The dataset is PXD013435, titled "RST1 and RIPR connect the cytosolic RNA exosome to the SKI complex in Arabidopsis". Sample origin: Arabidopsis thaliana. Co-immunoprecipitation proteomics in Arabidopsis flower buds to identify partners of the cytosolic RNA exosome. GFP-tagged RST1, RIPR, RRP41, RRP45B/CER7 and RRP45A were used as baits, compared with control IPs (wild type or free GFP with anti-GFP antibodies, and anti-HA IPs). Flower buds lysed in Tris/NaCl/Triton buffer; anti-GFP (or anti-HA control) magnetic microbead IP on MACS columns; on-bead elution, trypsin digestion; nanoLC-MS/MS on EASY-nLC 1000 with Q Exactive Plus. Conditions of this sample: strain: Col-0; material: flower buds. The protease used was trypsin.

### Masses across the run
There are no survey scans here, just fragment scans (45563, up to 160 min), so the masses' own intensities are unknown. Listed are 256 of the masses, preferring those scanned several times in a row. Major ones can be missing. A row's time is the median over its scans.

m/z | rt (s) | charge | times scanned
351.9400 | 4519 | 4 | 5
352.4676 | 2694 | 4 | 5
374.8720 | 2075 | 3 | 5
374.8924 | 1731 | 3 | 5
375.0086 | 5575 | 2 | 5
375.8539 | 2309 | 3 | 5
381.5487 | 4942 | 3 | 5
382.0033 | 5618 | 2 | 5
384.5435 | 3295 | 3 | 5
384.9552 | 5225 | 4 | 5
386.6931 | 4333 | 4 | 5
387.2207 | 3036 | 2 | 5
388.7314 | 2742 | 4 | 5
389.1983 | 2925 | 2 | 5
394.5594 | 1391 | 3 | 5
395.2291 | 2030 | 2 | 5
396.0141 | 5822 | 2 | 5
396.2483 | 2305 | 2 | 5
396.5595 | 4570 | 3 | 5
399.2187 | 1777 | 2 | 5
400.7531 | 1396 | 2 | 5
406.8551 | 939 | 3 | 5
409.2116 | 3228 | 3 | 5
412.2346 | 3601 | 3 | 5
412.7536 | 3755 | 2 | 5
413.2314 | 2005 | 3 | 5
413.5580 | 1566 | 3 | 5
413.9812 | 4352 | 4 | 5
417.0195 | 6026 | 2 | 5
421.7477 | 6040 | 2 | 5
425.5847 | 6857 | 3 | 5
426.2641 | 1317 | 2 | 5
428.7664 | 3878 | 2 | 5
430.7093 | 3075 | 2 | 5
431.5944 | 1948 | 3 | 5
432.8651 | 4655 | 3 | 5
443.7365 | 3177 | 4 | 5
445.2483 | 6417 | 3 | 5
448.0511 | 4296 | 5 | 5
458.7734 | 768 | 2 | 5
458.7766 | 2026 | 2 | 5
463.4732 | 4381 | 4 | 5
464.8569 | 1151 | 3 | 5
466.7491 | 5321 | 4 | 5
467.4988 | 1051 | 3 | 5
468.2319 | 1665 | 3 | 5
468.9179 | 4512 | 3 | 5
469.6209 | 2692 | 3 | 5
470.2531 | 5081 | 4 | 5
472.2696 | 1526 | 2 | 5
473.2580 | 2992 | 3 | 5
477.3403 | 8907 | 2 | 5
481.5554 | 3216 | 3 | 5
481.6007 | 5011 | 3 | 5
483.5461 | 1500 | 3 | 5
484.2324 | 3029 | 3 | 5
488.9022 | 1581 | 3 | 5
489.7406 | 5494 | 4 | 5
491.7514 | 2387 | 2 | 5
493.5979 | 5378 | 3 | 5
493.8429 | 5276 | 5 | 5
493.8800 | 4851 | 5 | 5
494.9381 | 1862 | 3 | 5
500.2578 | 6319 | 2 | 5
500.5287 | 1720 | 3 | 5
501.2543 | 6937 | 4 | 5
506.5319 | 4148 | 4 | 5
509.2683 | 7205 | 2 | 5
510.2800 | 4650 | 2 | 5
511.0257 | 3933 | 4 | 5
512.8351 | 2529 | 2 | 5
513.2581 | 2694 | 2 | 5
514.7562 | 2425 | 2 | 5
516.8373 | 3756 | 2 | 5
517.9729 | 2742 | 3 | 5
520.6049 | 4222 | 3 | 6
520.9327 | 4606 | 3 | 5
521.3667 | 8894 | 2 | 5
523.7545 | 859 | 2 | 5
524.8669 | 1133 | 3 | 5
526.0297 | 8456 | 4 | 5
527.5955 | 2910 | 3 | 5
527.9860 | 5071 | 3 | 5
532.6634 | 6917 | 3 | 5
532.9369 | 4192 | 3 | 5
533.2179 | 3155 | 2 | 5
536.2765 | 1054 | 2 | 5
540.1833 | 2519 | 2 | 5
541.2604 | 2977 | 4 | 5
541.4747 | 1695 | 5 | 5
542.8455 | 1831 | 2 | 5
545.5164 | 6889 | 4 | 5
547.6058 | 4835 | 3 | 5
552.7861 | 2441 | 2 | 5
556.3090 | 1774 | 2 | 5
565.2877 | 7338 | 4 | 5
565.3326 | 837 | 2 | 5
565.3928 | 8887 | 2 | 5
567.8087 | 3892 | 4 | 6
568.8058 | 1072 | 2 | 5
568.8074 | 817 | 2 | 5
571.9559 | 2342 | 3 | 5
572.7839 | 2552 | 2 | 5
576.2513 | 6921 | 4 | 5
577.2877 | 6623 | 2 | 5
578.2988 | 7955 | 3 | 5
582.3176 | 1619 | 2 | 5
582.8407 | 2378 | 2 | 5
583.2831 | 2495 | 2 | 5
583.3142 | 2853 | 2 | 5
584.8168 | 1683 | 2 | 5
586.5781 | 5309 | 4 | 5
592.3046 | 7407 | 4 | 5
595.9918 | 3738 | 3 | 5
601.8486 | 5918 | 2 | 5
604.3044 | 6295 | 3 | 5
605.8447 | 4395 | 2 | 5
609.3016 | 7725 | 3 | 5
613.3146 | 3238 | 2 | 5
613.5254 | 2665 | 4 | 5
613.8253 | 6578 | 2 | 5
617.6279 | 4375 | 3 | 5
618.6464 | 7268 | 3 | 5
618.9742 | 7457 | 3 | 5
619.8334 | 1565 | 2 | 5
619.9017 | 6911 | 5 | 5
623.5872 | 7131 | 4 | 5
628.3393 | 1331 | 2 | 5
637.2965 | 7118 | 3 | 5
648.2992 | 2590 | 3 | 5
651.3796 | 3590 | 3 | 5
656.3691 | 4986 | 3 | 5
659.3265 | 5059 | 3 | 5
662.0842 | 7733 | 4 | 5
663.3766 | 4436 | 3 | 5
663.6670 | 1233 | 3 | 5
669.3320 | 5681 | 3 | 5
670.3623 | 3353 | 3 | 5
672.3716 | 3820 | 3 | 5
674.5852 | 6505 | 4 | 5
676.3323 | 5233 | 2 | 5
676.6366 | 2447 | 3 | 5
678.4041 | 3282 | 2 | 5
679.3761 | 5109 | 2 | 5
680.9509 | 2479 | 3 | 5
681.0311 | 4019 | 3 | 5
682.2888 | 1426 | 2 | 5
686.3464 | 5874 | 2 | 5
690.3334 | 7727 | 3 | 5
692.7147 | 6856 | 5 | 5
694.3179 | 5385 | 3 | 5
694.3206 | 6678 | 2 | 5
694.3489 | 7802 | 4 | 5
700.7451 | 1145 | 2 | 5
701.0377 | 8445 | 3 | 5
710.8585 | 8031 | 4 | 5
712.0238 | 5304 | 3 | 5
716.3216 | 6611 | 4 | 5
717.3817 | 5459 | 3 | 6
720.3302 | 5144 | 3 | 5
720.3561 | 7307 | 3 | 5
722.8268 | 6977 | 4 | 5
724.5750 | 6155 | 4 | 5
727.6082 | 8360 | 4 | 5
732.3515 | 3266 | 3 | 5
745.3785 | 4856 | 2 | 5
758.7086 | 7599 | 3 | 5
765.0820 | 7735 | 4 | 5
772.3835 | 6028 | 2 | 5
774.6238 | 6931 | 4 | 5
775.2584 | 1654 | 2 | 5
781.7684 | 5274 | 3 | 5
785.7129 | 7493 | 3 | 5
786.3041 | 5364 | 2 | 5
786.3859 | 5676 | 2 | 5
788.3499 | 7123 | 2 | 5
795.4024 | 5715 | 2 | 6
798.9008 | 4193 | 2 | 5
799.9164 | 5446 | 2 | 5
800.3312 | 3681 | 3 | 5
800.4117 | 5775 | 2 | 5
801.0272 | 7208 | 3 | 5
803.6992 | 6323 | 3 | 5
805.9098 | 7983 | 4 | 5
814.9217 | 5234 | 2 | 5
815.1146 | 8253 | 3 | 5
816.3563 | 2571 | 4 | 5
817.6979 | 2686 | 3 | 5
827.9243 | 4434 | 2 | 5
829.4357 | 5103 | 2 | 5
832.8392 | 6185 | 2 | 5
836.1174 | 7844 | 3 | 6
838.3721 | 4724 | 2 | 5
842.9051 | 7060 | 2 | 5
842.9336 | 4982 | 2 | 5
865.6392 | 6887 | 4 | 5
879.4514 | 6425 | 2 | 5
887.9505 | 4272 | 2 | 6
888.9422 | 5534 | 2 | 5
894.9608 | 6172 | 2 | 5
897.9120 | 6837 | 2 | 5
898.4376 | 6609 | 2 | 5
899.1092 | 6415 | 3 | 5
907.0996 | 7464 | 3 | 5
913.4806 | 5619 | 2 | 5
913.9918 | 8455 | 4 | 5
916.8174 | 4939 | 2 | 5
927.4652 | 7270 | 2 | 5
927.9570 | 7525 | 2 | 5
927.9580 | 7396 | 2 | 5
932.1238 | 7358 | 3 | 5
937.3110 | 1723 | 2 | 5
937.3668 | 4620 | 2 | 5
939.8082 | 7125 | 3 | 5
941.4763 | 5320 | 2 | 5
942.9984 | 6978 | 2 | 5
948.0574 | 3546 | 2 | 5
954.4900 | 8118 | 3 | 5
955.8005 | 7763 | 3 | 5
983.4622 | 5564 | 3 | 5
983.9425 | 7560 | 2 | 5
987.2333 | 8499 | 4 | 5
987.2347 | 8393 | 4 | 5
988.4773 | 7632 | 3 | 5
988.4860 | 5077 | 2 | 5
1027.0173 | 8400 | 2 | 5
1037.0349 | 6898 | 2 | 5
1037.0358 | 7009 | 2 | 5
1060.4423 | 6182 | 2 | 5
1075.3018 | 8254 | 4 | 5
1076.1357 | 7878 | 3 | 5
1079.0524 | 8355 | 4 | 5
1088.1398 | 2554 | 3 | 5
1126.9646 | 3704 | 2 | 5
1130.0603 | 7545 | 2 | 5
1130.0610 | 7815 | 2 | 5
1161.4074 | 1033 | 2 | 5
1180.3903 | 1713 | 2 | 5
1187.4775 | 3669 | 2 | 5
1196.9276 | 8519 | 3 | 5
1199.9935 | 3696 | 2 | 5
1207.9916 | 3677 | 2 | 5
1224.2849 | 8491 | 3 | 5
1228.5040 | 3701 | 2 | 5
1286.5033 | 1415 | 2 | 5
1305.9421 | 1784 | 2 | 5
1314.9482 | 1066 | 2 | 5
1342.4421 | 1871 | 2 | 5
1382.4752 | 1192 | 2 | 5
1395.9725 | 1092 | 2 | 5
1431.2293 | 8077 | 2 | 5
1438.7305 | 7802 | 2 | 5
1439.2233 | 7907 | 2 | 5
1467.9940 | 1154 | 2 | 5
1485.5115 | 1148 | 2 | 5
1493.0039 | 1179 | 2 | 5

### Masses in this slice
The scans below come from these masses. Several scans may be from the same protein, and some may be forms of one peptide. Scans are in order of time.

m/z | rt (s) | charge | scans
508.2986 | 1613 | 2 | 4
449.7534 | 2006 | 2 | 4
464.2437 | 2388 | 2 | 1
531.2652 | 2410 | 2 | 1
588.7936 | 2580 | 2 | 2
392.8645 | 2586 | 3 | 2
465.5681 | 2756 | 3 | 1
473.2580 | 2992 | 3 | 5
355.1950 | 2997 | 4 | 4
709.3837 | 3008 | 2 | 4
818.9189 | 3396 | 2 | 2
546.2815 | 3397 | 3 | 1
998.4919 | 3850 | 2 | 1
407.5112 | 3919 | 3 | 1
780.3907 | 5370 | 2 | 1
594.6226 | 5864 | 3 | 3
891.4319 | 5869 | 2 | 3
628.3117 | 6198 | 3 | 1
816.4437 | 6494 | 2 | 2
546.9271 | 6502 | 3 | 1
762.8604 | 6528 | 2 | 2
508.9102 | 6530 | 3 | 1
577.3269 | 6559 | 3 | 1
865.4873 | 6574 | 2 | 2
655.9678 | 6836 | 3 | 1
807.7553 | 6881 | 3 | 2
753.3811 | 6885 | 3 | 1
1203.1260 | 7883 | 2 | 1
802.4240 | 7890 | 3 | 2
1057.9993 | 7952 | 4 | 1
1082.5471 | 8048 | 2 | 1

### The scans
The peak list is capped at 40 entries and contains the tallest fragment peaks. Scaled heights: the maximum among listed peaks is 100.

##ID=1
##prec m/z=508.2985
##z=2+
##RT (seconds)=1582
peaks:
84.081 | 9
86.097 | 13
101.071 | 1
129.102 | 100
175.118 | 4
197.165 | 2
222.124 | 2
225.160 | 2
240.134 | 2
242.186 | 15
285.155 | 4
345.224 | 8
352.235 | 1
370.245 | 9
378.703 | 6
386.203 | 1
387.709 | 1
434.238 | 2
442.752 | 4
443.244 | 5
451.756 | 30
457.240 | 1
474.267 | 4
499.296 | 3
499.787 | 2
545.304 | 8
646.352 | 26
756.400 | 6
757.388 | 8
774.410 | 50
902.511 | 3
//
Peak labels:
* 175.118 = y1
* 345.224 = y3
* 474.267 = y4
* 545.304 = y5
* 646.352 = y6
* 774.410 = y7
* 387.709 = y7^2+
* 902.511 = y8
* 451.756 = y8^2+
* 242.186 = b2
* 370.245 = b3
* 457.240 = y4-17
* 756.400 = y7-18
* 757.388 = y7-17
* 378.703 = y7-18^2+
* 442.752 = y8-18^2+
* 443.244 = y8-17^2+
* 225.160 = b2-17
* 352.235 = b3-18
* 499.296 = precursor-18^2+
* 499.787 = precursor-17^2+
* 84.081 = imm(K-17)
* 86.097 = imm(L/I)
* 101.071 = imm(Q)
Best hit: IKQTAEGLR
ID confidence: confident, 99%
Protein: Photosynthetic NDH subunit of lumenal location 2, chloroplastic (PNSL2, Q9XI73)

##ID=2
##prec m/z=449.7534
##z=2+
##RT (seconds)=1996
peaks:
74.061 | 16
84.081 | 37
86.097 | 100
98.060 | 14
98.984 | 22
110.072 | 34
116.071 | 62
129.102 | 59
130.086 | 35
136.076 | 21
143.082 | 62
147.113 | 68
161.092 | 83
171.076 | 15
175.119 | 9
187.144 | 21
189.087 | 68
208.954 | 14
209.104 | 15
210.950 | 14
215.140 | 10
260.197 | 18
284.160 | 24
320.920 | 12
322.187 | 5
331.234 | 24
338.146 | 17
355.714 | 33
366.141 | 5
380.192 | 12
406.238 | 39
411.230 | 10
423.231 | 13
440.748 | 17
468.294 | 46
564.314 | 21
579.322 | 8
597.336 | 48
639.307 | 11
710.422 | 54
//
Peak labels:
* 147.113 = y1
* 260.197 = y2
* 331.234 = y3
* 468.294 = y4
* 597.336 = y5
* 710.422 = y6
* 355.714 = y6^2+
* 406.238 = y7^2+
* 189.087 = b2
* 639.307 = b6
* 129.102 = y1-18
* 130.086 = y1-17
* 579.322 = y5-18
* 171.076 = b2-18
* 284.160 = b3-18
* 161.092 = a2
* 440.748 = precursor-18^2+
* 187.144 = internal-TL-28
* 209.104 = internal-HA
* 215.140 = internal-TL
* 322.187 = internal-HAL
* 338.146 = internal-EHA
* 380.192 = internal-LEH
* 74.061 = imm(T)
* 84.081 = imm(K-17)
* 86.097 = imm(L/I)
* 110.072 = imm(H)
Best hit: STLEHALK
ID confidence: confident, 99%
Protein: Outer envelope pore protein 16-1, chloroplastic (OEP161, Q9ZV24)

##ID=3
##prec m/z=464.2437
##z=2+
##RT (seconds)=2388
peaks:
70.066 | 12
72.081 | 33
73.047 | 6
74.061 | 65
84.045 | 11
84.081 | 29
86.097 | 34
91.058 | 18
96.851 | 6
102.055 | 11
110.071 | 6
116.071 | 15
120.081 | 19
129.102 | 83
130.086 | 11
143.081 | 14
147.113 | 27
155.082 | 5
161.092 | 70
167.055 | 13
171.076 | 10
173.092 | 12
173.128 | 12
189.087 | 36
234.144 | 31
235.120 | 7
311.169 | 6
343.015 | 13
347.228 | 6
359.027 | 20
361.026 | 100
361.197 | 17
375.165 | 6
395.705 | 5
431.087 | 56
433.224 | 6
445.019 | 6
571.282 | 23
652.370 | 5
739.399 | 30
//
Peak labels:
* 147.113 = y1
* 234.144 = y2
* 347.228 = y3
* 652.370 = y6
* 739.399 = y7
* 189.087 = b2
* 129.102 = y1-18
* 130.086 = y1-17
* 361.197 = y7-18^2+
* 171.076 = b2-18
* 74.061 = a1
* 161.092 = a2
* 84.081 = imm(K-17)
* 86.097 = imm(L/I)
* 120.081 = imm(F)
Best hit: TSSGTFISK
ID confidence: confident, 99%
Protein: Prolyl 4-hydroxylase 2 (P4H2, F4JAU3) (or a close relative)

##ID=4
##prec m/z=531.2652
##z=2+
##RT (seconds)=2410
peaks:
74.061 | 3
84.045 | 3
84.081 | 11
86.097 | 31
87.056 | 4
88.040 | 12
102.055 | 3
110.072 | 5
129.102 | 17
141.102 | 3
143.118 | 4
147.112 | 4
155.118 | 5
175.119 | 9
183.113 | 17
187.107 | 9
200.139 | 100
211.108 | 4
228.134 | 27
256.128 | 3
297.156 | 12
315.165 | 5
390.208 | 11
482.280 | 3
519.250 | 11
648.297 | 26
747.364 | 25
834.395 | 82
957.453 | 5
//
Peak labels:
* 175.119 = y1
* 390.208 = y3
* 519.250 = y4
* 648.297 = y5
* 747.364 = y6
* 834.395 = y7
* 228.134 = b2
* 315.165 = b3
* 211.108 = b2-17
* 297.156 = b3-18
* 87.056 = a1
* 200.139 = a2
* 187.107 = internal-SV
* 84.045 = imm(E-18)
* 86.097 = imm(L/I)
* 102.055 = imm(E)
Best hit: NLSVEESQR
ID confidence: confident, 99%
Protein: Tryptophan--tRNA ligase, cytoplasmic (At3g04600, Q9SR15)

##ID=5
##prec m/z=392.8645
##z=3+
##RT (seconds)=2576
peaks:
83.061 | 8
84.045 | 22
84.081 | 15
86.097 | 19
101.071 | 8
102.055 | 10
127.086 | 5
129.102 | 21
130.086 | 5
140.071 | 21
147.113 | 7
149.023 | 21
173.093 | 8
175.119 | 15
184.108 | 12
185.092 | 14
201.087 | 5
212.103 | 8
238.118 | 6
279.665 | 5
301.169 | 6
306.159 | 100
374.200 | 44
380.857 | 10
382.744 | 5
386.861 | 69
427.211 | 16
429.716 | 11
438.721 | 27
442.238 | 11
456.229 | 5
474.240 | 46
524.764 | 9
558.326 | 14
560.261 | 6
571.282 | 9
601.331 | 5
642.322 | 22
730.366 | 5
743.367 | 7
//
Peak labels:
* 175.119 = y1
* 306.159 = y2
* 374.200 = y6^2+
* 438.721 = y7^2+
* 474.240 = y8^2+
* 524.764 = y9^2+
* 560.261 = y4-17
* 730.366 = y6-17
* 429.716 = y7-18^2+
* 212.103 = b2-18
* 427.211 = b8-18^2+
* 101.071 = a1
* 386.861 = precursor-18^3+
* 173.093 = internal-TA
* 201.087 = internal-AE
* 442.238 = internal-GLRD
* 84.045 = imm(E-18)
* 86.097 = imm(L/I)
* 102.055 = imm(E)
Best hit: QTAEGLRDMR
ID confidence: confident, 99%
Protein: Photosynthetic NDH subunit of lumenal location 2, chloroplastic (PNSL2, Q9XI73)

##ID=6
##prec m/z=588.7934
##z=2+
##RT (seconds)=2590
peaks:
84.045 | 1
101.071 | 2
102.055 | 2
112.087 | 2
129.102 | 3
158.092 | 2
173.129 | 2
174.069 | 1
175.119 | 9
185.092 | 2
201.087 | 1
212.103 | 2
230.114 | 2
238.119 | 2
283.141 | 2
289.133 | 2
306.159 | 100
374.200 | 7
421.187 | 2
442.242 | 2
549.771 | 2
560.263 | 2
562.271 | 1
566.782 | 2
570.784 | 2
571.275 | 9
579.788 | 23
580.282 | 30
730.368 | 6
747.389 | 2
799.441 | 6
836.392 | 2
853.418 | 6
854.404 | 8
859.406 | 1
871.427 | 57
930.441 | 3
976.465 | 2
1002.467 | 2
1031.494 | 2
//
The same neutral mass as scan 5, at another charge and at about the same time. Shared peaks include that scan's y1, y2 and y6^2+.
Peak labels:
* 175.119 = y1
* 306.159 = y2
* 421.187 = y3
* 747.389 = y6
* 374.200 = y6^2+
* 230.114 = b2
* 871.427 = b8
* 1002.467 = b9
* 158.092 = y1-17
* 289.133 = y2-17
* 560.263 = y4-17
* 730.368 = y6-17
* 859.406 = y7-17
* 930.441 = y8-17
* 1031.494 = y9-17
* 212.103 = b2-18
* 283.141 = b3-18
* 853.418 = b8-18
* 854.404 = b8-17
* 101.071 = a1
* 579.788 = precursor-18^2+
* 580.282 = precursor-17^2+
* 201.087 = internal-AE
* 442.242 = internal-GLRD
* 84.045 = imm(E-18)
* 102.055 = imm(E)
* 112.087 = imm(R-17)
Best hit: QTAEGLRDMR
ID confidence: confident, 99%
Protein: Photosynthetic NDH subunit of lumenal location 2, chloroplastic (PNSL2, Q9XI73)

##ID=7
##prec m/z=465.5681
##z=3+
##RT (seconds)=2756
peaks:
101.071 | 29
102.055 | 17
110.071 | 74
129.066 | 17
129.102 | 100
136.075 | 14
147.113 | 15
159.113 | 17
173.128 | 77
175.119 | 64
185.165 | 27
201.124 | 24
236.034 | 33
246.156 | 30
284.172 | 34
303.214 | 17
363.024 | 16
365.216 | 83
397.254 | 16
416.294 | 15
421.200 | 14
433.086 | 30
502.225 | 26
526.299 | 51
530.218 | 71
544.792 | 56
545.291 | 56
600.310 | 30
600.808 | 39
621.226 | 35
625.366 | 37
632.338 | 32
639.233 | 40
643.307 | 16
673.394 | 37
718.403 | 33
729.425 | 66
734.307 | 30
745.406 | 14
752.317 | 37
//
Peak labels: no assignments
Best hit: no reliable match

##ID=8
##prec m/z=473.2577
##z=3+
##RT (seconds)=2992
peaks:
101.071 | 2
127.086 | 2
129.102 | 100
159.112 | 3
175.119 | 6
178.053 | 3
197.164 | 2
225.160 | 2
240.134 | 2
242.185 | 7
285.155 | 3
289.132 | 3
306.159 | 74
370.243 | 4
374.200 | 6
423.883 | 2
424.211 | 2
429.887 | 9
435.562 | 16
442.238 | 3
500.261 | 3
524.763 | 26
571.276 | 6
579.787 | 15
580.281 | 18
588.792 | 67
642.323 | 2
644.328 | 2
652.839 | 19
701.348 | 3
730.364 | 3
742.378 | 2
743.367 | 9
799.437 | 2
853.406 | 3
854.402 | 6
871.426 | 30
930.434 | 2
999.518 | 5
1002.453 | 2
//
Compared with scan 6, this peptide measures about 241.18 Da heavier. The peaks in common include scan 6's y1, y2 and y6^2+.
Peak labels:
* 175.119 = y1
* 306.159 = y2
* 374.200 = y6^2+
* 524.763 = y9^2+
* 588.792 = y10^2+
* 652.839 = y11^2+
* 435.562 = y11^3+
* 242.185 = b2
* 370.243 = b3
* 289.132 = y2-17
* 730.364 = y6-17
* 579.787 = y10-18^2+
* 580.281 = y10-17^2+
* 644.328 = y11-17^2+
* 225.160 = b2-17
* 442.238 = internal-GLRD
* 101.071 = imm(Q)
Best hit: IKQTAEGLRDMR
ID confidence: confident, 99%
Protein: Photosynthetic NDH subunit of lumenal location 2, chloroplastic (PNSL2, Q9XI73)

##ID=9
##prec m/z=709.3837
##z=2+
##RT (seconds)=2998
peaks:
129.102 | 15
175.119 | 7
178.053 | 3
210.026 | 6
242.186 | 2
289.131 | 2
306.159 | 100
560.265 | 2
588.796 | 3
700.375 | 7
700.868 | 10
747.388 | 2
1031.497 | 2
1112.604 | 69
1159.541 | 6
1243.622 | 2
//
The same neutral mass as scan 8, in a different charge state and at about the same time. The peaks in common include scan 8's b2, y1, y2 and y10^2+.
Peak labels:
* 175.119 = y1
* 306.159 = y2
* 747.388 = y6
* 588.796 = y10^2+
* 242.186 = b2
* 1112.604 = b10
* 1243.622 = b11
* 289.131 = y2-17
* 560.265 = y4-17
* 1031.497 = y9-17
* 1159.541 = y10-17
* 700.375 = precursor-18^2+
* 700.868 = precursor-17^2+
Best hit: IKQTAEGLRDMR
ID confidence: probable, 90%
Protein: Photosynthetic NDH subunit of lumenal location 2, chloroplastic (PNSL2, Q9XI73)

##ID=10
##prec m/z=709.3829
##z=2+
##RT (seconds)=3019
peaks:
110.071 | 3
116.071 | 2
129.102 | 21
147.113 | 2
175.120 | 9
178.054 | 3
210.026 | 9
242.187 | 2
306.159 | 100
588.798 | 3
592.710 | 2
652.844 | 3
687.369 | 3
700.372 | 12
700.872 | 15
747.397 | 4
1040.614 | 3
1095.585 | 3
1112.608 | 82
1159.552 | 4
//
The same neutral mass as scan 8, at another charge and at about the same time. Shared peaks include that scan's b2, y1, y2, y10^2+ and y11^2+.
Peak labels:
* 175.120 = y1
* 306.159 = y2
* 747.397 = y6
* 588.798 = y10^2+
* 652.844 = y11^2+
* 242.187 = b2
* 1112.608 = b10
* 1159.552 = y10-17
* 1095.585 = b10-17
* 700.872 = precursor-17^2+
Best hit: IKQTAEGLRDMR
ID confidence: probable, 90%
Protein: Photosynthetic NDH subunit of lumenal location 2, chloroplastic (PNSL2, Q9XI73)

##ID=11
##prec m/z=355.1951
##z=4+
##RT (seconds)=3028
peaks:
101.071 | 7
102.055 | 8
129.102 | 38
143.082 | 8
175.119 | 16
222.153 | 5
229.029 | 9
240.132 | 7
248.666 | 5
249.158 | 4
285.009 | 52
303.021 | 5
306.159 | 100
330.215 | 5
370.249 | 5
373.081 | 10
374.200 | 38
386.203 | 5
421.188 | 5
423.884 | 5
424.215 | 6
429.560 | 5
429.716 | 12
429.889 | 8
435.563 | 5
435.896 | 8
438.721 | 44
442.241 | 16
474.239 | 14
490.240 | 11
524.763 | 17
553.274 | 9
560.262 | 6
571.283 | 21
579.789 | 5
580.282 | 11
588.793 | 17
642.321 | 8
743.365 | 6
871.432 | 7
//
The same neutral mass as scan 8, in a different charge state. The peaks in common include scan 8's y1, y2, y6^2+, y9^2+, y10^2+ and y11^3+.
Peak labels:
* 175.119 = y1
* 306.159 = y2
* 421.188 = y3
* 374.200 = y6^2+
* 438.721 = y7^2+
* 474.239 = y8^2+
* 524.763 = y9^2+
* 588.793 = y10^2+
* 435.563 = y11^3+
* 560.262 = y4-17
* 429.716 = y7-18^2+
* 579.789 = y10-18^2+
* 580.282 = y10-17^2+
* 442.241 = internal-GLRD
* 101.071 = imm(Q)
* 102.055 = imm(E)
* 435.896 = y11^3+ isotope
Best hit: IKQTAEGLRDMR
ID confidence: confident, 99%
Protein: Photosynthetic NDH subunit of lumenal location 2, chloroplastic (PNSL2, Q9XI73)

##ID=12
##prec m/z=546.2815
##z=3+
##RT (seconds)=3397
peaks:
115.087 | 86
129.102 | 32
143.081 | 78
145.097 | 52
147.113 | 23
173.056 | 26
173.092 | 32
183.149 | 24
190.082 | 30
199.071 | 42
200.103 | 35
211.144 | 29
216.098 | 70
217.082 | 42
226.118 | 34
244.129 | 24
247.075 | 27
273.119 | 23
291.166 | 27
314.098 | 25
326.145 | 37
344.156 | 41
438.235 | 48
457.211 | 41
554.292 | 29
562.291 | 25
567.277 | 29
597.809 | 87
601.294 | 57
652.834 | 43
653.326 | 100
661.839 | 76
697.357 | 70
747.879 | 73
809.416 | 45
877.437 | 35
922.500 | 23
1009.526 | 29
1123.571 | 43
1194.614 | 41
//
Peak labels:
* 147.113 = y1
* 291.166 = y3
* 438.235 = y4
* 567.277 = y5
* 809.416 = y7
* 922.500 = y8
* 1009.526 = y9
* 1123.571 = y10
* 562.291 = y10^2+
* 1194.614 = y11
* 597.809 = y11^2+
* 661.839 = y12^2+
* 697.357 = y13^2+
* 747.879 = y14^2+
* 143.081 = b2
* 244.129 = b3
* 129.102 = y1-18
* 652.834 = y12-18^2+
* 653.326 = y12-17^2+
* 226.118 = b3-18
* 115.087 = a2
* 145.097 = internal-AT-28
* 173.092 = internal-AT
* 200.103 = internal-AQ
* 273.119 = internal-ANS
Best hit: AATAQANSLNKEFGSK
ID confidence: confident, 99%
Protein: Vesicle-associated membrane protein 721 (VAMP721, Q9ZTW3) (or a close relative)

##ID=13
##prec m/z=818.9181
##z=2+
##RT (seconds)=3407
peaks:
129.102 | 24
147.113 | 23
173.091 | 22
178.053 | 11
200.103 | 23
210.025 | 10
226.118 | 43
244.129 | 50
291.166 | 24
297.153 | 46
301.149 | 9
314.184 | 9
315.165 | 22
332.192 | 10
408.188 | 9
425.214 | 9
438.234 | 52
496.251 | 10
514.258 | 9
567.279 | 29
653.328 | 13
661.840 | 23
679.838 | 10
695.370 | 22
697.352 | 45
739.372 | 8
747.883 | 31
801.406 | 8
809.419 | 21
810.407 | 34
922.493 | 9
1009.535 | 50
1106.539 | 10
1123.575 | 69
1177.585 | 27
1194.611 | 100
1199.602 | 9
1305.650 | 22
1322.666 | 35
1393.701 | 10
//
The same neutral mass as scan 12, at another charge and at about the same time. Shared peaks include that scan's y7, y8, y9, y10, y11, y12^2+, y13^2+ and y14^2+.
Peak labels:
* 147.113 = y1
* 291.166 = y3
* 438.234 = y4
* 567.279 = y5
* 695.370 = y6
* 809.419 = y7
* 922.493 = y8
* 1009.535 = y9
* 1123.575 = y10
* 1194.611 = y11
* 1322.666 = y12
* 661.840 = y12^2+
* 1393.701 = y13
* 697.352 = y13^2+
* 747.883 = y14^2+
* 244.129 = b3
* 315.165 = b4
* 514.258 = b6
* 1199.602 = b12
* 129.102 = y1-18
* 1106.539 = y10-17
* 1177.585 = y11-17
* 1305.650 = y12-17
* 653.328 = y12-17^2+
* 739.372 = y14-17^2+
* 226.118 = b3-18
* 297.153 = b4-18
* 425.214 = b5-18
* 496.251 = b6-18
* 810.407 = precursor-17^2+
* 173.091 = internal-AT
* 200.103 = internal-AQ
* 301.149 = internal-TAQ
Best hit: AATAQANSLNKEFGSK
ID confidence: confident, 99%
Protein: Vesicle-associated membrane protein 721 (VAMP721, Q9ZTW3) (or a close relative)

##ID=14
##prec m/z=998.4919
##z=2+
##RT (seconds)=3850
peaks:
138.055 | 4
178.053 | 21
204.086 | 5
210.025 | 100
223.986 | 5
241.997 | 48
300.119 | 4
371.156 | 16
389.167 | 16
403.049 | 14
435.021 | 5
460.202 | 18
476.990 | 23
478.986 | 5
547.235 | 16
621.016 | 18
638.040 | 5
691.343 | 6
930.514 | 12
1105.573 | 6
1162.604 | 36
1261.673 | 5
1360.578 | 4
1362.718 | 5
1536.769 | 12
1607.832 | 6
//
Peak labels:
* 1105.573 = y12
* 1162.604 = y13
* 1261.673 = y14
* 1362.718 = y15
* 1536.769 = y17
* 1607.832 = y18
* 389.167 = b4
* 460.202 = b5
* 547.235 = b6
* 300.119 = b3-18
* 371.156 = b4-18
Best hit: (+42.01)-SSTAASSTVGGGGSSEISGVKK
ID confidence: probable, 90%
Protein: ALA-interacting subunit 5 (ALIS5, Q8L8W0)

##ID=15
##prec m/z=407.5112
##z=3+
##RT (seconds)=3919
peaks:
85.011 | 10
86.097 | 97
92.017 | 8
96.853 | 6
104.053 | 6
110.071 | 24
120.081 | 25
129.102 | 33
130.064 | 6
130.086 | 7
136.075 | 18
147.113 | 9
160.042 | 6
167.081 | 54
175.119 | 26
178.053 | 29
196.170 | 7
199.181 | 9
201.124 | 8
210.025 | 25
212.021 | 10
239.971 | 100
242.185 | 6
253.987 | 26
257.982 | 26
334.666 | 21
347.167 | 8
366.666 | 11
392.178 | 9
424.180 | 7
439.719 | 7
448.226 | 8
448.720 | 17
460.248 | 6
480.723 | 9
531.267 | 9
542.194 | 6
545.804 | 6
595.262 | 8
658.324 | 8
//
Peak labels:
* 175.119 = y1
* 448.226 = y3
* 595.262 = y4
* 366.666 = y5^2+
* 424.180 = y6^2+
* 480.723 = y7^2+
* 531.267 = y4-64
* 334.666 = y5-64^2+
* 392.178 = y6-64^2+
* 448.720 = y7-64^2+
* 86.097 = imm(L/I)
* 104.053 = imm(M)
* 110.071 = imm(H)
Best hit: EMLDHM(+15.99)SWR
ID confidence: confident, 99%
Protein: Photosynthetic NDH subunit of lumenal location 2, chloroplastic (PNSL2, Q9XI73)

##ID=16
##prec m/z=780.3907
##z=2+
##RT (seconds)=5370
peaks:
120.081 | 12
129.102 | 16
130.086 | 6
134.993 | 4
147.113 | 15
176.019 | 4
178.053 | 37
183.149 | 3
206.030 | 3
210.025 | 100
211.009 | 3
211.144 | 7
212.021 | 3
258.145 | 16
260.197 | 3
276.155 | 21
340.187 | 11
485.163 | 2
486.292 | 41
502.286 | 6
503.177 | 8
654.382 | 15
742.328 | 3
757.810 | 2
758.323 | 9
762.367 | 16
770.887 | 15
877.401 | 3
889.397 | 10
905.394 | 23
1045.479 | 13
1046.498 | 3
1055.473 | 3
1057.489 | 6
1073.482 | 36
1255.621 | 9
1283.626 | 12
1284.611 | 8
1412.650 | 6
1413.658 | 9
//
Peak labels: no assignments
Best hit: no reliable match

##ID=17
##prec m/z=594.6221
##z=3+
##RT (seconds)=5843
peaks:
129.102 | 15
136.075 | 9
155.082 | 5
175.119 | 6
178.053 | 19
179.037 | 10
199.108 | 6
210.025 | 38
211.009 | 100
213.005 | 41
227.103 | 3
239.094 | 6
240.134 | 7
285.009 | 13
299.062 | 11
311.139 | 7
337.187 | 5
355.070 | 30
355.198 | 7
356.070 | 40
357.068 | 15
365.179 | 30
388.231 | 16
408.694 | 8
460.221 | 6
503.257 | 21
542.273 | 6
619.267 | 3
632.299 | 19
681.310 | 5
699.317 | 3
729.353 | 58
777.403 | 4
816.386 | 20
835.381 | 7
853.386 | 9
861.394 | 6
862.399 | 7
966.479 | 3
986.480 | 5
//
Peak labels:
* 175.119 = y1
* 388.231 = y4
* 503.257 = y5
* 632.299 = y6
* 729.353 = y7
* 365.179 = y7^2+
* 816.386 = y8
* 408.694 = y8^2+
* 986.480 = y10
* 542.273 = y11^2+
* 699.317 = b5
* 853.386 = b7
* 966.479 = b8
* 240.134 = b2-18
* 681.310 = b5-18
* 835.381 = b7-18
* 355.198 = internal-PGLS
* 136.075 = imm(Y)
Best hit: EKYFMPGLSPEDAAAR
ID confidence: confident, 99%
Protein: Photosynthetic NDH subunit of lumenal location 2, chloroplastic (PNSL2, Q9XI73)

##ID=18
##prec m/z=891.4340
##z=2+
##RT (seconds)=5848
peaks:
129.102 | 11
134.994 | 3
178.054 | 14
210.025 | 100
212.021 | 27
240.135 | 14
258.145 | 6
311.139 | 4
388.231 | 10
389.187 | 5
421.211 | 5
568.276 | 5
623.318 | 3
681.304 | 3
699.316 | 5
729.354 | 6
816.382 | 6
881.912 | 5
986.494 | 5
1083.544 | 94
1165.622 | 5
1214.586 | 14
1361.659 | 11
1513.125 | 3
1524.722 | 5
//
The same neutral mass as scan 17, in a different charge state and at about the same time. Recurring here: scan 17's b5, y4, y7, y8 and y10.
Peak labels:
* 388.231 = y4
* 729.354 = y7
* 816.382 = y8
* 986.494 = y10
* 1083.544 = y11
* 1214.586 = y12
* 1361.659 = y13
* 1524.722 = y14
* 258.145 = b2
* 421.211 = b3
* 568.276 = b4
* 699.316 = b5
* 240.135 = b2-18
* 681.304 = b5-18
* 311.139 = internal-YF
Best hit: EKYFMPGLSPEDAAAR
ID confidence: confident, 99%
Protein: Photosynthetic NDH subunit of lumenal location 2, chloroplastic (PNSL2, Q9XI73)

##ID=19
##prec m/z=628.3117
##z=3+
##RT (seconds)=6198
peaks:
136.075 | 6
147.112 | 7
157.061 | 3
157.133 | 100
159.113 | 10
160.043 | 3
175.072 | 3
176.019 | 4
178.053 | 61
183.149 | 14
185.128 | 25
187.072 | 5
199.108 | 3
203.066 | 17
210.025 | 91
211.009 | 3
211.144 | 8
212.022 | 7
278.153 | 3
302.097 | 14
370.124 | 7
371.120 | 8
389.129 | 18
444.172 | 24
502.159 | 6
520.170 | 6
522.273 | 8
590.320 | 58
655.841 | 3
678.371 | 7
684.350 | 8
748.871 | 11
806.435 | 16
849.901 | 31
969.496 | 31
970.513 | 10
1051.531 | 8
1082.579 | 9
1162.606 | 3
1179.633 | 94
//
Peak labels:
* 147.112 = y1
* 278.153 = y2
* 522.273 = y4
* 678.371 = y5
* 806.435 = y6
* 969.496 = y7
* 1082.579 = y8
* 1179.633 = y9
* 590.320 = y9^2+
* 655.841 = y10^2+
* 684.350 = y11^2+
* 748.871 = y12^2+
* 849.901 = y14^2+
* 185.128 = b2
* 1162.606 = y9-17
* 157.133 = a2
* 175.072 = internal-SD-28
* 183.149 = internal-PI-28
* 187.072 = internal-EG
* 203.066 = internal-SD
* 211.144 = internal-PI
* 302.097 = internal-DEG
* 389.129 = internal-SDEG
* 136.075 = imm(Y)
Best hit: AISDEGMPIYQRPFMK
ID confidence: confident, 99%
Protein: Chaperone protein dnaJ 3 (ATJ3, Q94AW8) (or a close relative)

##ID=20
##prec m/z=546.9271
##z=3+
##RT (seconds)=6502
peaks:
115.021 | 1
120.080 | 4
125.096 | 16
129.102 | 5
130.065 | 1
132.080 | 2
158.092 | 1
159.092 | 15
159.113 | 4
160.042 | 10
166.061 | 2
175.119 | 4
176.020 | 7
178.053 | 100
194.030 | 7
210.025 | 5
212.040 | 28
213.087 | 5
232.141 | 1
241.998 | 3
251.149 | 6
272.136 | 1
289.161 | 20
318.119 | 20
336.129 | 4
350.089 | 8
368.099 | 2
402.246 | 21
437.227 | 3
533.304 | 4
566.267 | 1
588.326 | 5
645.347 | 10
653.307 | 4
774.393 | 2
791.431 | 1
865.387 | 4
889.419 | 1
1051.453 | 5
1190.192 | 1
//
Peak labels:
* 175.119 = y1
* 232.141 = y2
* 289.161 = y3
* 402.246 = y4
* 588.326 = y5
* 645.347 = y6
* 774.393 = y7
* 889.419 = y8
* 251.149 = b2
* 437.227 = b3
* 566.267 = b4
* 653.307 = b5
* 865.387 = b7
* 1051.453 = b9
* 158.092 = y1-17
* 272.136 = y3-17
* 159.092 = imm(W)
Best hit: IHWESPDEGWIGGR
ID confidence: confident, 99%
Protein: NAD(P)H-quinone oxidoreductase subunit T, chloroplastic (ndhT, Q9SMS0)

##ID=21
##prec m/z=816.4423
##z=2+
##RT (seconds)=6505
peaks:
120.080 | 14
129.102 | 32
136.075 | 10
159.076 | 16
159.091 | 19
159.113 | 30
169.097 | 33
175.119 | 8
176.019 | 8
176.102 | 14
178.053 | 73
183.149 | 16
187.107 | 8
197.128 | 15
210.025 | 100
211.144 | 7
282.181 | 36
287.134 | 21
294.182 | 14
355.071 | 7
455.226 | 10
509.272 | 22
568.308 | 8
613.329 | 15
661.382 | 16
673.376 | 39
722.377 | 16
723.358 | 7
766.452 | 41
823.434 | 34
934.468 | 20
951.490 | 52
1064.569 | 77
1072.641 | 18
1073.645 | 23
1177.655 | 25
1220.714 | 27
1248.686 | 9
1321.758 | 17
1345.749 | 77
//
Peak labels:
* 509.272 = y5
* 722.377 = y7
* 823.434 = y8
* 951.490 = y9
* 1064.569 = y10
* 1177.655 = y11
* 1248.686 = y12
* 1345.749 = y13
* 673.376 = y13^2+
* 159.076 = b2
* 287.134 = b3
* 455.226 = b5
* 568.308 = b6
* 129.102 = y1-18
* 187.107 = y2-17
* 934.468 = y9-17
* 169.097 = internal-PA
* 282.181 = internal-PAI
* 120.080 = imm(F)
Best hit: TGQPAILQTNVFTGGK
ID confidence: confident, 99%
Protein: Xyloglucan endotransglucosylase/hydrolase protein 4 (XTH4, Q39099)

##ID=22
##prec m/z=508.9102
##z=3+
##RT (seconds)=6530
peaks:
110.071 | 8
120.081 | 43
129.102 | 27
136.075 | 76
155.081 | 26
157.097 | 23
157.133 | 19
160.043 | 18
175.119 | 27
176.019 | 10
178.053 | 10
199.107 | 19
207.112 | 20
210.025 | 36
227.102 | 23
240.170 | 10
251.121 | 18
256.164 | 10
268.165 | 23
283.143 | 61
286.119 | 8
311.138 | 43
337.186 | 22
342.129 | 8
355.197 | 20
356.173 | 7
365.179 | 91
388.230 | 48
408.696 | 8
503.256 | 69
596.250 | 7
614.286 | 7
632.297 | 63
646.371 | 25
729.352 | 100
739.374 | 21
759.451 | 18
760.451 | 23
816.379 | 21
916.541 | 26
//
Against scan 17, the neutral mass is about 257.14 Da lighter. Recurring here: that scan's y1, y4, y5, y6, y7, y7^2+, y8 and y8^2+. Shifted by that mass: that scan's b7 to 596.250 (b5 here).
Peak labels:
* 175.119 = y1
* 388.230 = y4
* 503.256 = y5
* 632.297 = y6
* 729.352 = y7
* 365.179 = y7^2+
* 816.379 = y8
* 408.696 = y8^2+
* 311.138 = b2
* 596.250 = b5
* 614.286 = y6-18
* 356.173 = y7-18^2+
* 283.143 = a2
* 155.081 = internal-PG
* 199.107 = internal-PE-28
* 227.102 = internal-PE
* 268.165 = internal-PGL
* 286.119 = internal-MPG
* 342.129 = internal-PED
* 355.197 = internal-PGLS
* 120.081 = imm(F)
* 136.075 = imm(Y)
Best hit: YFMPGLSPEDAAAR
ID confidence: confident, 99%
Protein: Photosynthetic NDH subunit of lumenal location 2, chloroplastic (PNSL2, Q9XI73)

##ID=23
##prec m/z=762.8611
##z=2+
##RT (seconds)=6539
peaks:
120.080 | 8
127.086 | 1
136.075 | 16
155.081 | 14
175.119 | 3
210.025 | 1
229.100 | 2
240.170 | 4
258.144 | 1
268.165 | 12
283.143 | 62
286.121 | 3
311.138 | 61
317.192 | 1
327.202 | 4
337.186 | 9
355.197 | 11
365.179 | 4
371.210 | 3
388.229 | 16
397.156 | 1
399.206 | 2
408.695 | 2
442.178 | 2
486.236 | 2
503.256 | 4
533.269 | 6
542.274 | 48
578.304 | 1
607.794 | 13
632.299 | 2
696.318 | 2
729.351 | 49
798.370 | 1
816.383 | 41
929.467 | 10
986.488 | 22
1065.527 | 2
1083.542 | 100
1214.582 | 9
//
Same neutral mass as scan 22, at another charge and at about the same time. The peaks in common include scan 22's y1, y4, y5, y6, y7, y7^2+, y8 and y8^2+.
Peak labels:
* 175.119 = y1
* 317.192 = y3
* 388.229 = y4
* 503.256 = y5
* 632.299 = y6
* 729.351 = y7
* 365.179 = y7^2+
* 816.383 = y8
* 408.695 = y8^2+
* 929.467 = y9
* 986.488 = y10
* 1083.542 = y11
* 542.274 = y11^2+
* 1214.582 = y12
* 607.794 = y12^2+
* 311.138 = b2
* 442.178 = b3
* 798.370 = y8-18
* 1065.527 = y11-18
* 533.269 = y11-18^2+
* 283.143 = a2
* 127.086 = internal-PG-28
* 155.081 = internal-PG
* 229.100 = internal-MP
* 258.144 = internal-GLS
* 268.165 = internal-PGL
* 286.121 = internal-MPG
* 355.197 = internal-PGLS
* 399.206 = internal-MPGL
* 120.080 = imm(F)
* 136.075 = imm(Y)
Best hit: YFMPGLSPEDAAAR
ID confidence: confident, 99%
Protein: Photosynthetic NDH subunit of lumenal location 2, chloroplastic (PNSL2, Q9XI73)

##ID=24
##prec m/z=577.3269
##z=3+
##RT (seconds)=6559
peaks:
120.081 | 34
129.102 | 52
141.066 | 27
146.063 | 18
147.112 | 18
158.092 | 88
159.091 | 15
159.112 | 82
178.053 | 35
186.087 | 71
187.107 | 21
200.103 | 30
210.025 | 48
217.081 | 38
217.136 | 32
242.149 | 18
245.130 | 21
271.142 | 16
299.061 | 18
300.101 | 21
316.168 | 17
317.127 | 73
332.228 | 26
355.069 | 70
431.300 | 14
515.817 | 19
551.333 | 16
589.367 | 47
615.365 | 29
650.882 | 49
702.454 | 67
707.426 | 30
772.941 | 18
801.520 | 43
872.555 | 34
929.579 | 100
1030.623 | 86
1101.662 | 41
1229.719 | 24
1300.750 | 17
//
Peak labels:
* 147.112 = y1
* 332.228 = y3
* 431.300 = y4
* 589.367 = y6
* 702.454 = y7
* 801.520 = y8
* 872.555 = y9
* 929.579 = y10
* 1030.623 = y11
* 515.817 = y11^2+
* 1101.662 = y12
* 551.333 = y12^2+
* 1229.719 = y14
* 615.365 = y14^2+
* 1300.750 = y15
* 650.882 = y15^2+
* 707.426 = y16^2+
* 772.941 = y17^2+
* 186.087 = b2
* 317.127 = b3
* 129.102 = y1-18
* 300.101 = b3-17
* 158.092 = a2
* 200.103 = internal-AGA
* 217.136 = internal-ML-28
* 242.149 = internal-LAG
* 245.130 = internal-ML
* 271.142 = internal-AGAA
* 316.168 = internal-AML
Best hit: NAMLAGAATGAVLSAVGKK
ID confidence: confident, 99%
Protein: Outer envelope pore protein 16-1, chloroplastic (OEP161, Q9ZV24)

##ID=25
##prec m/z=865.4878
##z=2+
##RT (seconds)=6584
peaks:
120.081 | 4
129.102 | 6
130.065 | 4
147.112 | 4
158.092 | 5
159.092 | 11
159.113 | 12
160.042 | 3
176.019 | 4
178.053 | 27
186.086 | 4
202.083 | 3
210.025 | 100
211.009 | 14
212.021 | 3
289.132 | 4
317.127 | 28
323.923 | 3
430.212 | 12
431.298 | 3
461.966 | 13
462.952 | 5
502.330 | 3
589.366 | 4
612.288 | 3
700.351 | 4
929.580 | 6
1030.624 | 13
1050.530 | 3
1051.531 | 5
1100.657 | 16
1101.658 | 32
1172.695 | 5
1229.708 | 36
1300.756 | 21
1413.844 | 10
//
The same neutral mass as scan 24, in a different charge state and at about the same time. Shared peaks include scan 24's y1, y4, y6, y10, y11, y12, y14 and y15.
Peak labels:
* 147.112 = y1
* 431.298 = y4
* 502.330 = y5
* 589.366 = y6
* 929.580 = y10
* 1030.624 = y11
* 1101.658 = y12
* 1172.695 = y13
* 1229.708 = y14
* 1300.756 = y15
* 1413.844 = y16
* 186.086 = b2
* 317.127 = b3
* 430.212 = b4
* 700.351 = b8
* 129.102 = y1-18
* 612.288 = b7-17
* 158.092 = a2
* 289.132 = a3
Best hit: NAMLAGAATGAVLSAVGKK
ID confidence: confident, 99%
Protein: Outer envelope pore protein 16-1, chloroplastic (OEP161, Q9ZV24)

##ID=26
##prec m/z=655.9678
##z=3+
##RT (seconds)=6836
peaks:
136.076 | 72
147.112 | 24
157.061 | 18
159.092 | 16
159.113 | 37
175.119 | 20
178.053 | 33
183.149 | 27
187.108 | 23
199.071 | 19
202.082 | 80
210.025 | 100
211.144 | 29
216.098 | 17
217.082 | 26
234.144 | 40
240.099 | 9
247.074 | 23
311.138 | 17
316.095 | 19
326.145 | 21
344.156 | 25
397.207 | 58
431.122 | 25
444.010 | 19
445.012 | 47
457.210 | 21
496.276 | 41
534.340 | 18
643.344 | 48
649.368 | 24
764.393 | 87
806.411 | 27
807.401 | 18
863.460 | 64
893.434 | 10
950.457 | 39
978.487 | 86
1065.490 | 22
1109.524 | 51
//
Peak labels: no assignments
Best hit: unassigned

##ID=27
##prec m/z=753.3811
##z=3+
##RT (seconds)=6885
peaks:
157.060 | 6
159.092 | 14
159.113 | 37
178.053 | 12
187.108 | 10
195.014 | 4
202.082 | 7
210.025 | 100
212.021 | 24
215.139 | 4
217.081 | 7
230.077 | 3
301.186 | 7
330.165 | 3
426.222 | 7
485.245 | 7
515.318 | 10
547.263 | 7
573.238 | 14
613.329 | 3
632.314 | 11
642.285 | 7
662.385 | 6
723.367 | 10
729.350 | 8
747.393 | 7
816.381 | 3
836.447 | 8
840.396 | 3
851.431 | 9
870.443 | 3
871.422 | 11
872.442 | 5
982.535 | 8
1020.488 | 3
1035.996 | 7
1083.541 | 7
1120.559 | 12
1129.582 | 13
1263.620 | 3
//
Peak labels:
* 729.350 = y7
* 816.381 = y8
* 1083.541 = y11
* 485.245 = y5-18
Best hit: SFIKEKYFMPGLSPEDAAAR as its M+1 isotope
ID confidence: possible, 60%
Protein: Photosynthetic NDH subunit of lumenal location 2, chloroplastic (PNSL2, Q9XI73), if the peptide is right

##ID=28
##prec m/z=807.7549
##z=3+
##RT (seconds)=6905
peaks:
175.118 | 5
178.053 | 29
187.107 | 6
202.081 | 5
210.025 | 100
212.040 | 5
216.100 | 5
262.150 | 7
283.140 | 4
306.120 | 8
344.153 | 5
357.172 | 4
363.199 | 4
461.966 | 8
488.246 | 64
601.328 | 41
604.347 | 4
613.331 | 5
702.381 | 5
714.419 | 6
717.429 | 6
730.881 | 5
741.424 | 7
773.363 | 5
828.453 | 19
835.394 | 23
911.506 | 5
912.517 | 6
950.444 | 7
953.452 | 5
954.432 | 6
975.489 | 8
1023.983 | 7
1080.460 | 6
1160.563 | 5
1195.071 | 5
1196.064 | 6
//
Peak labels:
* 175.118 = y1
* 262.150 = y2
* 488.246 = y4
* 601.328 = y5
* 714.419 = y6
* 828.453 = y7
* 975.489 = y8
* 1160.563 = y10
* 604.347 = b5
* 717.429 = b6
Best hit: LKQAYLSQDLTNAM(+15.99)NILPESR
ID confidence: confident, 99%
Protein: Photosynthetic NDH subunit of lumenal location 2, chloroplastic (PNSL2, Q9XI73)

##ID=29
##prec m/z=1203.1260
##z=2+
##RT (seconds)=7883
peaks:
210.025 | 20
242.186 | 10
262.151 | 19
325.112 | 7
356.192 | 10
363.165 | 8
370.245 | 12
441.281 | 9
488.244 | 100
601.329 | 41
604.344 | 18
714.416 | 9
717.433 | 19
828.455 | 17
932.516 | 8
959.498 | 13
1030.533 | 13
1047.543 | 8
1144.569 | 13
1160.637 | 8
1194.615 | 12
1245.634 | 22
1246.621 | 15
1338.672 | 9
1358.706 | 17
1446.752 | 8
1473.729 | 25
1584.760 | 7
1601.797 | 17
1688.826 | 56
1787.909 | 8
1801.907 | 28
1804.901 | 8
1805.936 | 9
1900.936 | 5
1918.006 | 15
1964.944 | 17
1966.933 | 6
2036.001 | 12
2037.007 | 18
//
Relative to scan 28, this peptide measures about 16.01 Da lighter. Recurring here: that scan's b5, b6, y2, y4, y5, y6 and y7. Shifted by that mass: scan 28's y8 to 959.498, y10 to 1144.569.
Peak labels:
* 262.151 = y2
* 488.244 = y4
* 601.329 = y5
* 714.416 = y6
* 828.455 = y7
* 959.498 = y8
* 1030.533 = y9
* 1144.569 = y10
* 1245.634 = y11
* 1358.706 = y12
* 1473.729 = y13
* 1601.797 = y14
* 1688.826 = y15
* 1801.907 = y16
* 1964.944 = y17
* 2036.001 = y18
* 242.186 = b2
* 370.245 = b3
* 441.281 = b4
* 604.344 = b5
* 717.433 = b6
* 932.516 = b8
* 1047.543 = b9
* 1160.637 = b10
* 1446.752 = b13
* 1804.901 = b16
* 1918.006 = b17
* 1584.760 = y14-17
* 1787.909 = b16-17
* 1194.615 = precursor-17^2+
* 363.165 = internal-QAY
* 2037.007 = y18 isotope
Best hit: LKQAYLSQDLTNAMNILPESR
ID confidence: confident, 99%
Protein: Photosynthetic NDH subunit of lumenal location 2, chloroplastic (PNSL2, Q9XI73)

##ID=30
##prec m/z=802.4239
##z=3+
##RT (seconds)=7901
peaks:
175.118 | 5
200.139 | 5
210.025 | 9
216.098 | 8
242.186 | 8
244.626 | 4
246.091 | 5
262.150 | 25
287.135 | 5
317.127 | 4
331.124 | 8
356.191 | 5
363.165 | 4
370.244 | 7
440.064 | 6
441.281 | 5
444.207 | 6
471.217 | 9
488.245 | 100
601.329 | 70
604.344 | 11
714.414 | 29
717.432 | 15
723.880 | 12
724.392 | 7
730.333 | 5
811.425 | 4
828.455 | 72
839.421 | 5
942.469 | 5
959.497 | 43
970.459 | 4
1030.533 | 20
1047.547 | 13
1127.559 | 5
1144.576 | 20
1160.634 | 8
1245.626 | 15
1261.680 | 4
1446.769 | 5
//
The same neutral mass as scan 29, at another charge and at about the same time. Shared peaks include that scan's y4, y5, y6, y7, y8, y9, y10 and y11.
Peak labels:
* 175.118 = y1
* 262.150 = y2
* 488.245 = y4
* 244.626 = y4^2+
* 601.329 = y5
* 714.414 = y6
* 828.455 = y7
* 959.497 = y8
* 1030.533 = y9
* 1144.576 = y10
* 1245.626 = y11
* 242.186 = b2
* 370.244 = b3
* 441.281 = b4
* 604.344 = b5
* 717.432 = b6
* 1047.547 = b9
* 1160.634 = b10
* 1261.680 = b11
* 723.880 = b13^2+
* 471.217 = y4-17
* 811.425 = y7-17
* 942.469 = y8-17
* 1127.559 = y10-17
* 216.098 = internal-SQ
* 246.091 = internal-MN
* 287.135 = internal-TNA
* 317.127 = internal-NAM
* 331.124 = internal-SQD
* 363.165 = internal-QAY
* 444.207 = internal-LSQD
Best hit: LKQAYLSQDLTNAMNILPESR
ID confidence: confident, 99%
Protein: Photosynthetic NDH subunit of lumenal location 2, chloroplastic (PNSL2, Q9XI73)

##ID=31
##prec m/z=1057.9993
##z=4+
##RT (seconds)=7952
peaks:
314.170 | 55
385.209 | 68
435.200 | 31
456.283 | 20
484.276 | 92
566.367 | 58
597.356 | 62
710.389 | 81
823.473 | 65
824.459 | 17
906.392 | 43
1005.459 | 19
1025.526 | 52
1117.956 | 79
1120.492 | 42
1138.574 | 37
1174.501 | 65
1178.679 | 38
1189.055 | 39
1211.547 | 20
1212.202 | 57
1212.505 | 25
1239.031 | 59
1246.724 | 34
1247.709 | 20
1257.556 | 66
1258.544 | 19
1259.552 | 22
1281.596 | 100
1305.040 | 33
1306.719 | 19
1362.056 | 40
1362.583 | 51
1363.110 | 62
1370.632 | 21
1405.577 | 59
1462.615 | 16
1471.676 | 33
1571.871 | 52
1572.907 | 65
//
Peak labels:
* 435.200 = y3
* 906.392 = y7
* 1005.459 = y8
* 1120.492 = y9
* 1257.556 = y10
* 1370.632 = y11
* 1471.676 = y12
* 1117.956 = y18^2+
* 1174.501 = y19^2+
* 1239.031 = y20^2+
* 1362.056 = y22^2+
* 1405.577 = y23^2+
* 1211.547 = y31^3+
* 314.170 = b3
* 385.209 = b4
* 484.276 = b5
* 597.356 = b6
* 1178.679 = b12
* 1306.719 = b13
* 456.283 = a5
Best hit: ALEAVLPKPSTAQLSDMEIDEC(+57.02)EETTLHDVNIEDEMR
ID confidence: confident, 99%
Protein: Chaperone protein dnaJ 3 (ATJ3, Q94AW8)

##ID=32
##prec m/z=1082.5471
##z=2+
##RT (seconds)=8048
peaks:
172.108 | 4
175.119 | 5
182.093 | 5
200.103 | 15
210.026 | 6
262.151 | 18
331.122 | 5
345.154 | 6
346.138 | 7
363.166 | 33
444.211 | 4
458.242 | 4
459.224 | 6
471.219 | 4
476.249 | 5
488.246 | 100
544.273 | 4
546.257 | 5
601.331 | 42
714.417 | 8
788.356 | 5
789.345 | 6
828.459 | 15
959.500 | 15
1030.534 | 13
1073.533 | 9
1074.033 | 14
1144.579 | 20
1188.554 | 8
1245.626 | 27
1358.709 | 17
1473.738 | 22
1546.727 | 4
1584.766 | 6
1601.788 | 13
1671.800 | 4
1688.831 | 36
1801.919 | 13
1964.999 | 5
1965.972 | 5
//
Against scan 29, this peptide measures about 241.16 Da lighter. The peaks in common include that scan's y9, y10, y11, y12, y13, y14, y15 and y16.
Peak labels:
* 175.119 = y1
* 262.151 = y2
* 488.246 = y4
* 601.331 = y5
* 714.417 = y6
* 828.459 = y7
* 959.500 = y8
* 1030.534 = y9
* 1144.579 = y10
* 1245.626 = y11
* 1358.709 = y12
* 1473.738 = y13
* 1601.788 = y14
* 1688.831 = y15
* 1801.919 = y16
* 200.103 = b2
* 363.166 = b3
* 476.249 = b4
* 471.219 = y4-17
* 1584.766 = y14-17
* 1671.800 = y15-17
* 182.093 = b2-18
* 345.154 = b3-18
* 346.138 = b3-17
* 458.242 = b4-18
* 459.224 = b4-17
* 546.257 = b5-17
* 788.356 = b7-18
* 789.345 = b7-17
* 1188.554 = b11-17
* 1546.727 = b14-17
* 172.108 = a2
* 1073.533 = precursor-18^2+
* 1074.033 = precursor-17^2+
* 331.122 = internal-SQD
* 444.211 = internal-LSQD
Best hit: QAYLSQDLTNAMNILPESR
ID confidence: probable, 90%
Protein: Photosynthetic NDH subunit of lumenal location 2, chloroplastic (PNSL2, Q9XI73)

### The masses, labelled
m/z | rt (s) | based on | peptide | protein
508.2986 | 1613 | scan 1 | IKQTAEGLR | PNSL2
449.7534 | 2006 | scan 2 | STLEHALK | OEP161
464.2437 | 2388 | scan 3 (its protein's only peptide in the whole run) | TSSGTFISK | P4H2 (or a close relative) (rests on one peptide)
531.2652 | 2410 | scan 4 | NLSVEESQR | At3g04600
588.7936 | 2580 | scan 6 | QTAEGLRDMR | PNSL2
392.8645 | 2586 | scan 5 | QTAEGLRDMR | PNSL2
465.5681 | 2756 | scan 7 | unlabelled | -
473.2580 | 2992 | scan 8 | IKQTAEGLRDMR | PNSL2
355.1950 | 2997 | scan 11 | IKQTAEGLRDMR | PNSL2
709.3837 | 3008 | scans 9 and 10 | IKQTAEGLRDMR | PNSL2
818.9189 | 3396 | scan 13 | AATAQANSLNKEFGSK | VAMP721 (or a close relative)
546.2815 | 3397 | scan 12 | AATAQANSLNKEFGSK | VAMP721 (or a close relative)
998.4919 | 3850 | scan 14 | (+42.01)-SSTAASSTVGGGGSSEISGVKK | ALIS5
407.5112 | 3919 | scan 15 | EMLDHM(+15.99)SWR | PNSL2
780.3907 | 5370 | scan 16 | unlabelled | -
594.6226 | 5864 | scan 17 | EKYFMPGLSPEDAAAR | PNSL2
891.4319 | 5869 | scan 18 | EKYFMPGLSPEDAAAR | PNSL2
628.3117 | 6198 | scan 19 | AISDEGMPIYQRPFMK | ATJ3 (or a close relative)
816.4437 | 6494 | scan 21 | TGQPAILQTNVFTGGK | XTH4
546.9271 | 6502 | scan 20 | IHWESPDEGWIGGR | ndhT
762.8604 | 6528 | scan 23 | YFMPGLSPEDAAAR | PNSL2
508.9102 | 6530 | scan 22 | YFMPGLSPEDAAAR | PNSL2
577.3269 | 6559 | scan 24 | NAMLAGAATGAVLSAVGKK | OEP161
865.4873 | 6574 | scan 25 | NAMLAGAATGAVLSAVGKK | OEP161
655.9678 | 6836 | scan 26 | unlabelled | -
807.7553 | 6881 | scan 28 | LKQAYLSQDLTNAM(+15.99)NILPESR | PNSL2
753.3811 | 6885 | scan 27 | SFIKEKYFMPGLSPEDAAAR as its M+1 isotope (uncertain) | PNSL2, if the peptide is right
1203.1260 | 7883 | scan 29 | LKQAYLSQDLTNAMNILPESR | PNSL2
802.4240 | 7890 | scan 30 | LKQAYLSQDLTNAMNILPESR | PNSL2
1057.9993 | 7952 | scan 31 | ALEAVLPKPSTAQLSDMEIDEC(+57.02)EETTLHDVNIEDEMR | ATJ3
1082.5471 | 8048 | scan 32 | QAYLSQDLTNAMNILPESR | PNSL2

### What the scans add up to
- Scans 1, 5, 6, 8, 9, 10, 11, 15, 17, 18, 22, 23, 28, 29, 30 and 32: 8 peptides of Photosynthetic NDH subunit of lumenal location 2, chloroplastic (PNSL2, Q9XI73). These scans cover residues 77-113 and 121-141 of its 190 residues. Scan 27 may belong here too.
- Scans 2, 24 and 25: 2 peptides of Outer envelope pore protein 16-1, chloroplastic (OEP161, Q9ZV24). These scans cover residues 61-68 and 102-120 of its 148 residues.
- Scans 19 and 31: 2 peptides of Chaperone protein dnaJ 3 (ATJ3, Q94AW8). These scans cover residues 316-331 and 353-389 of its 420 residues. 1 of the peptides could also come from a close relative.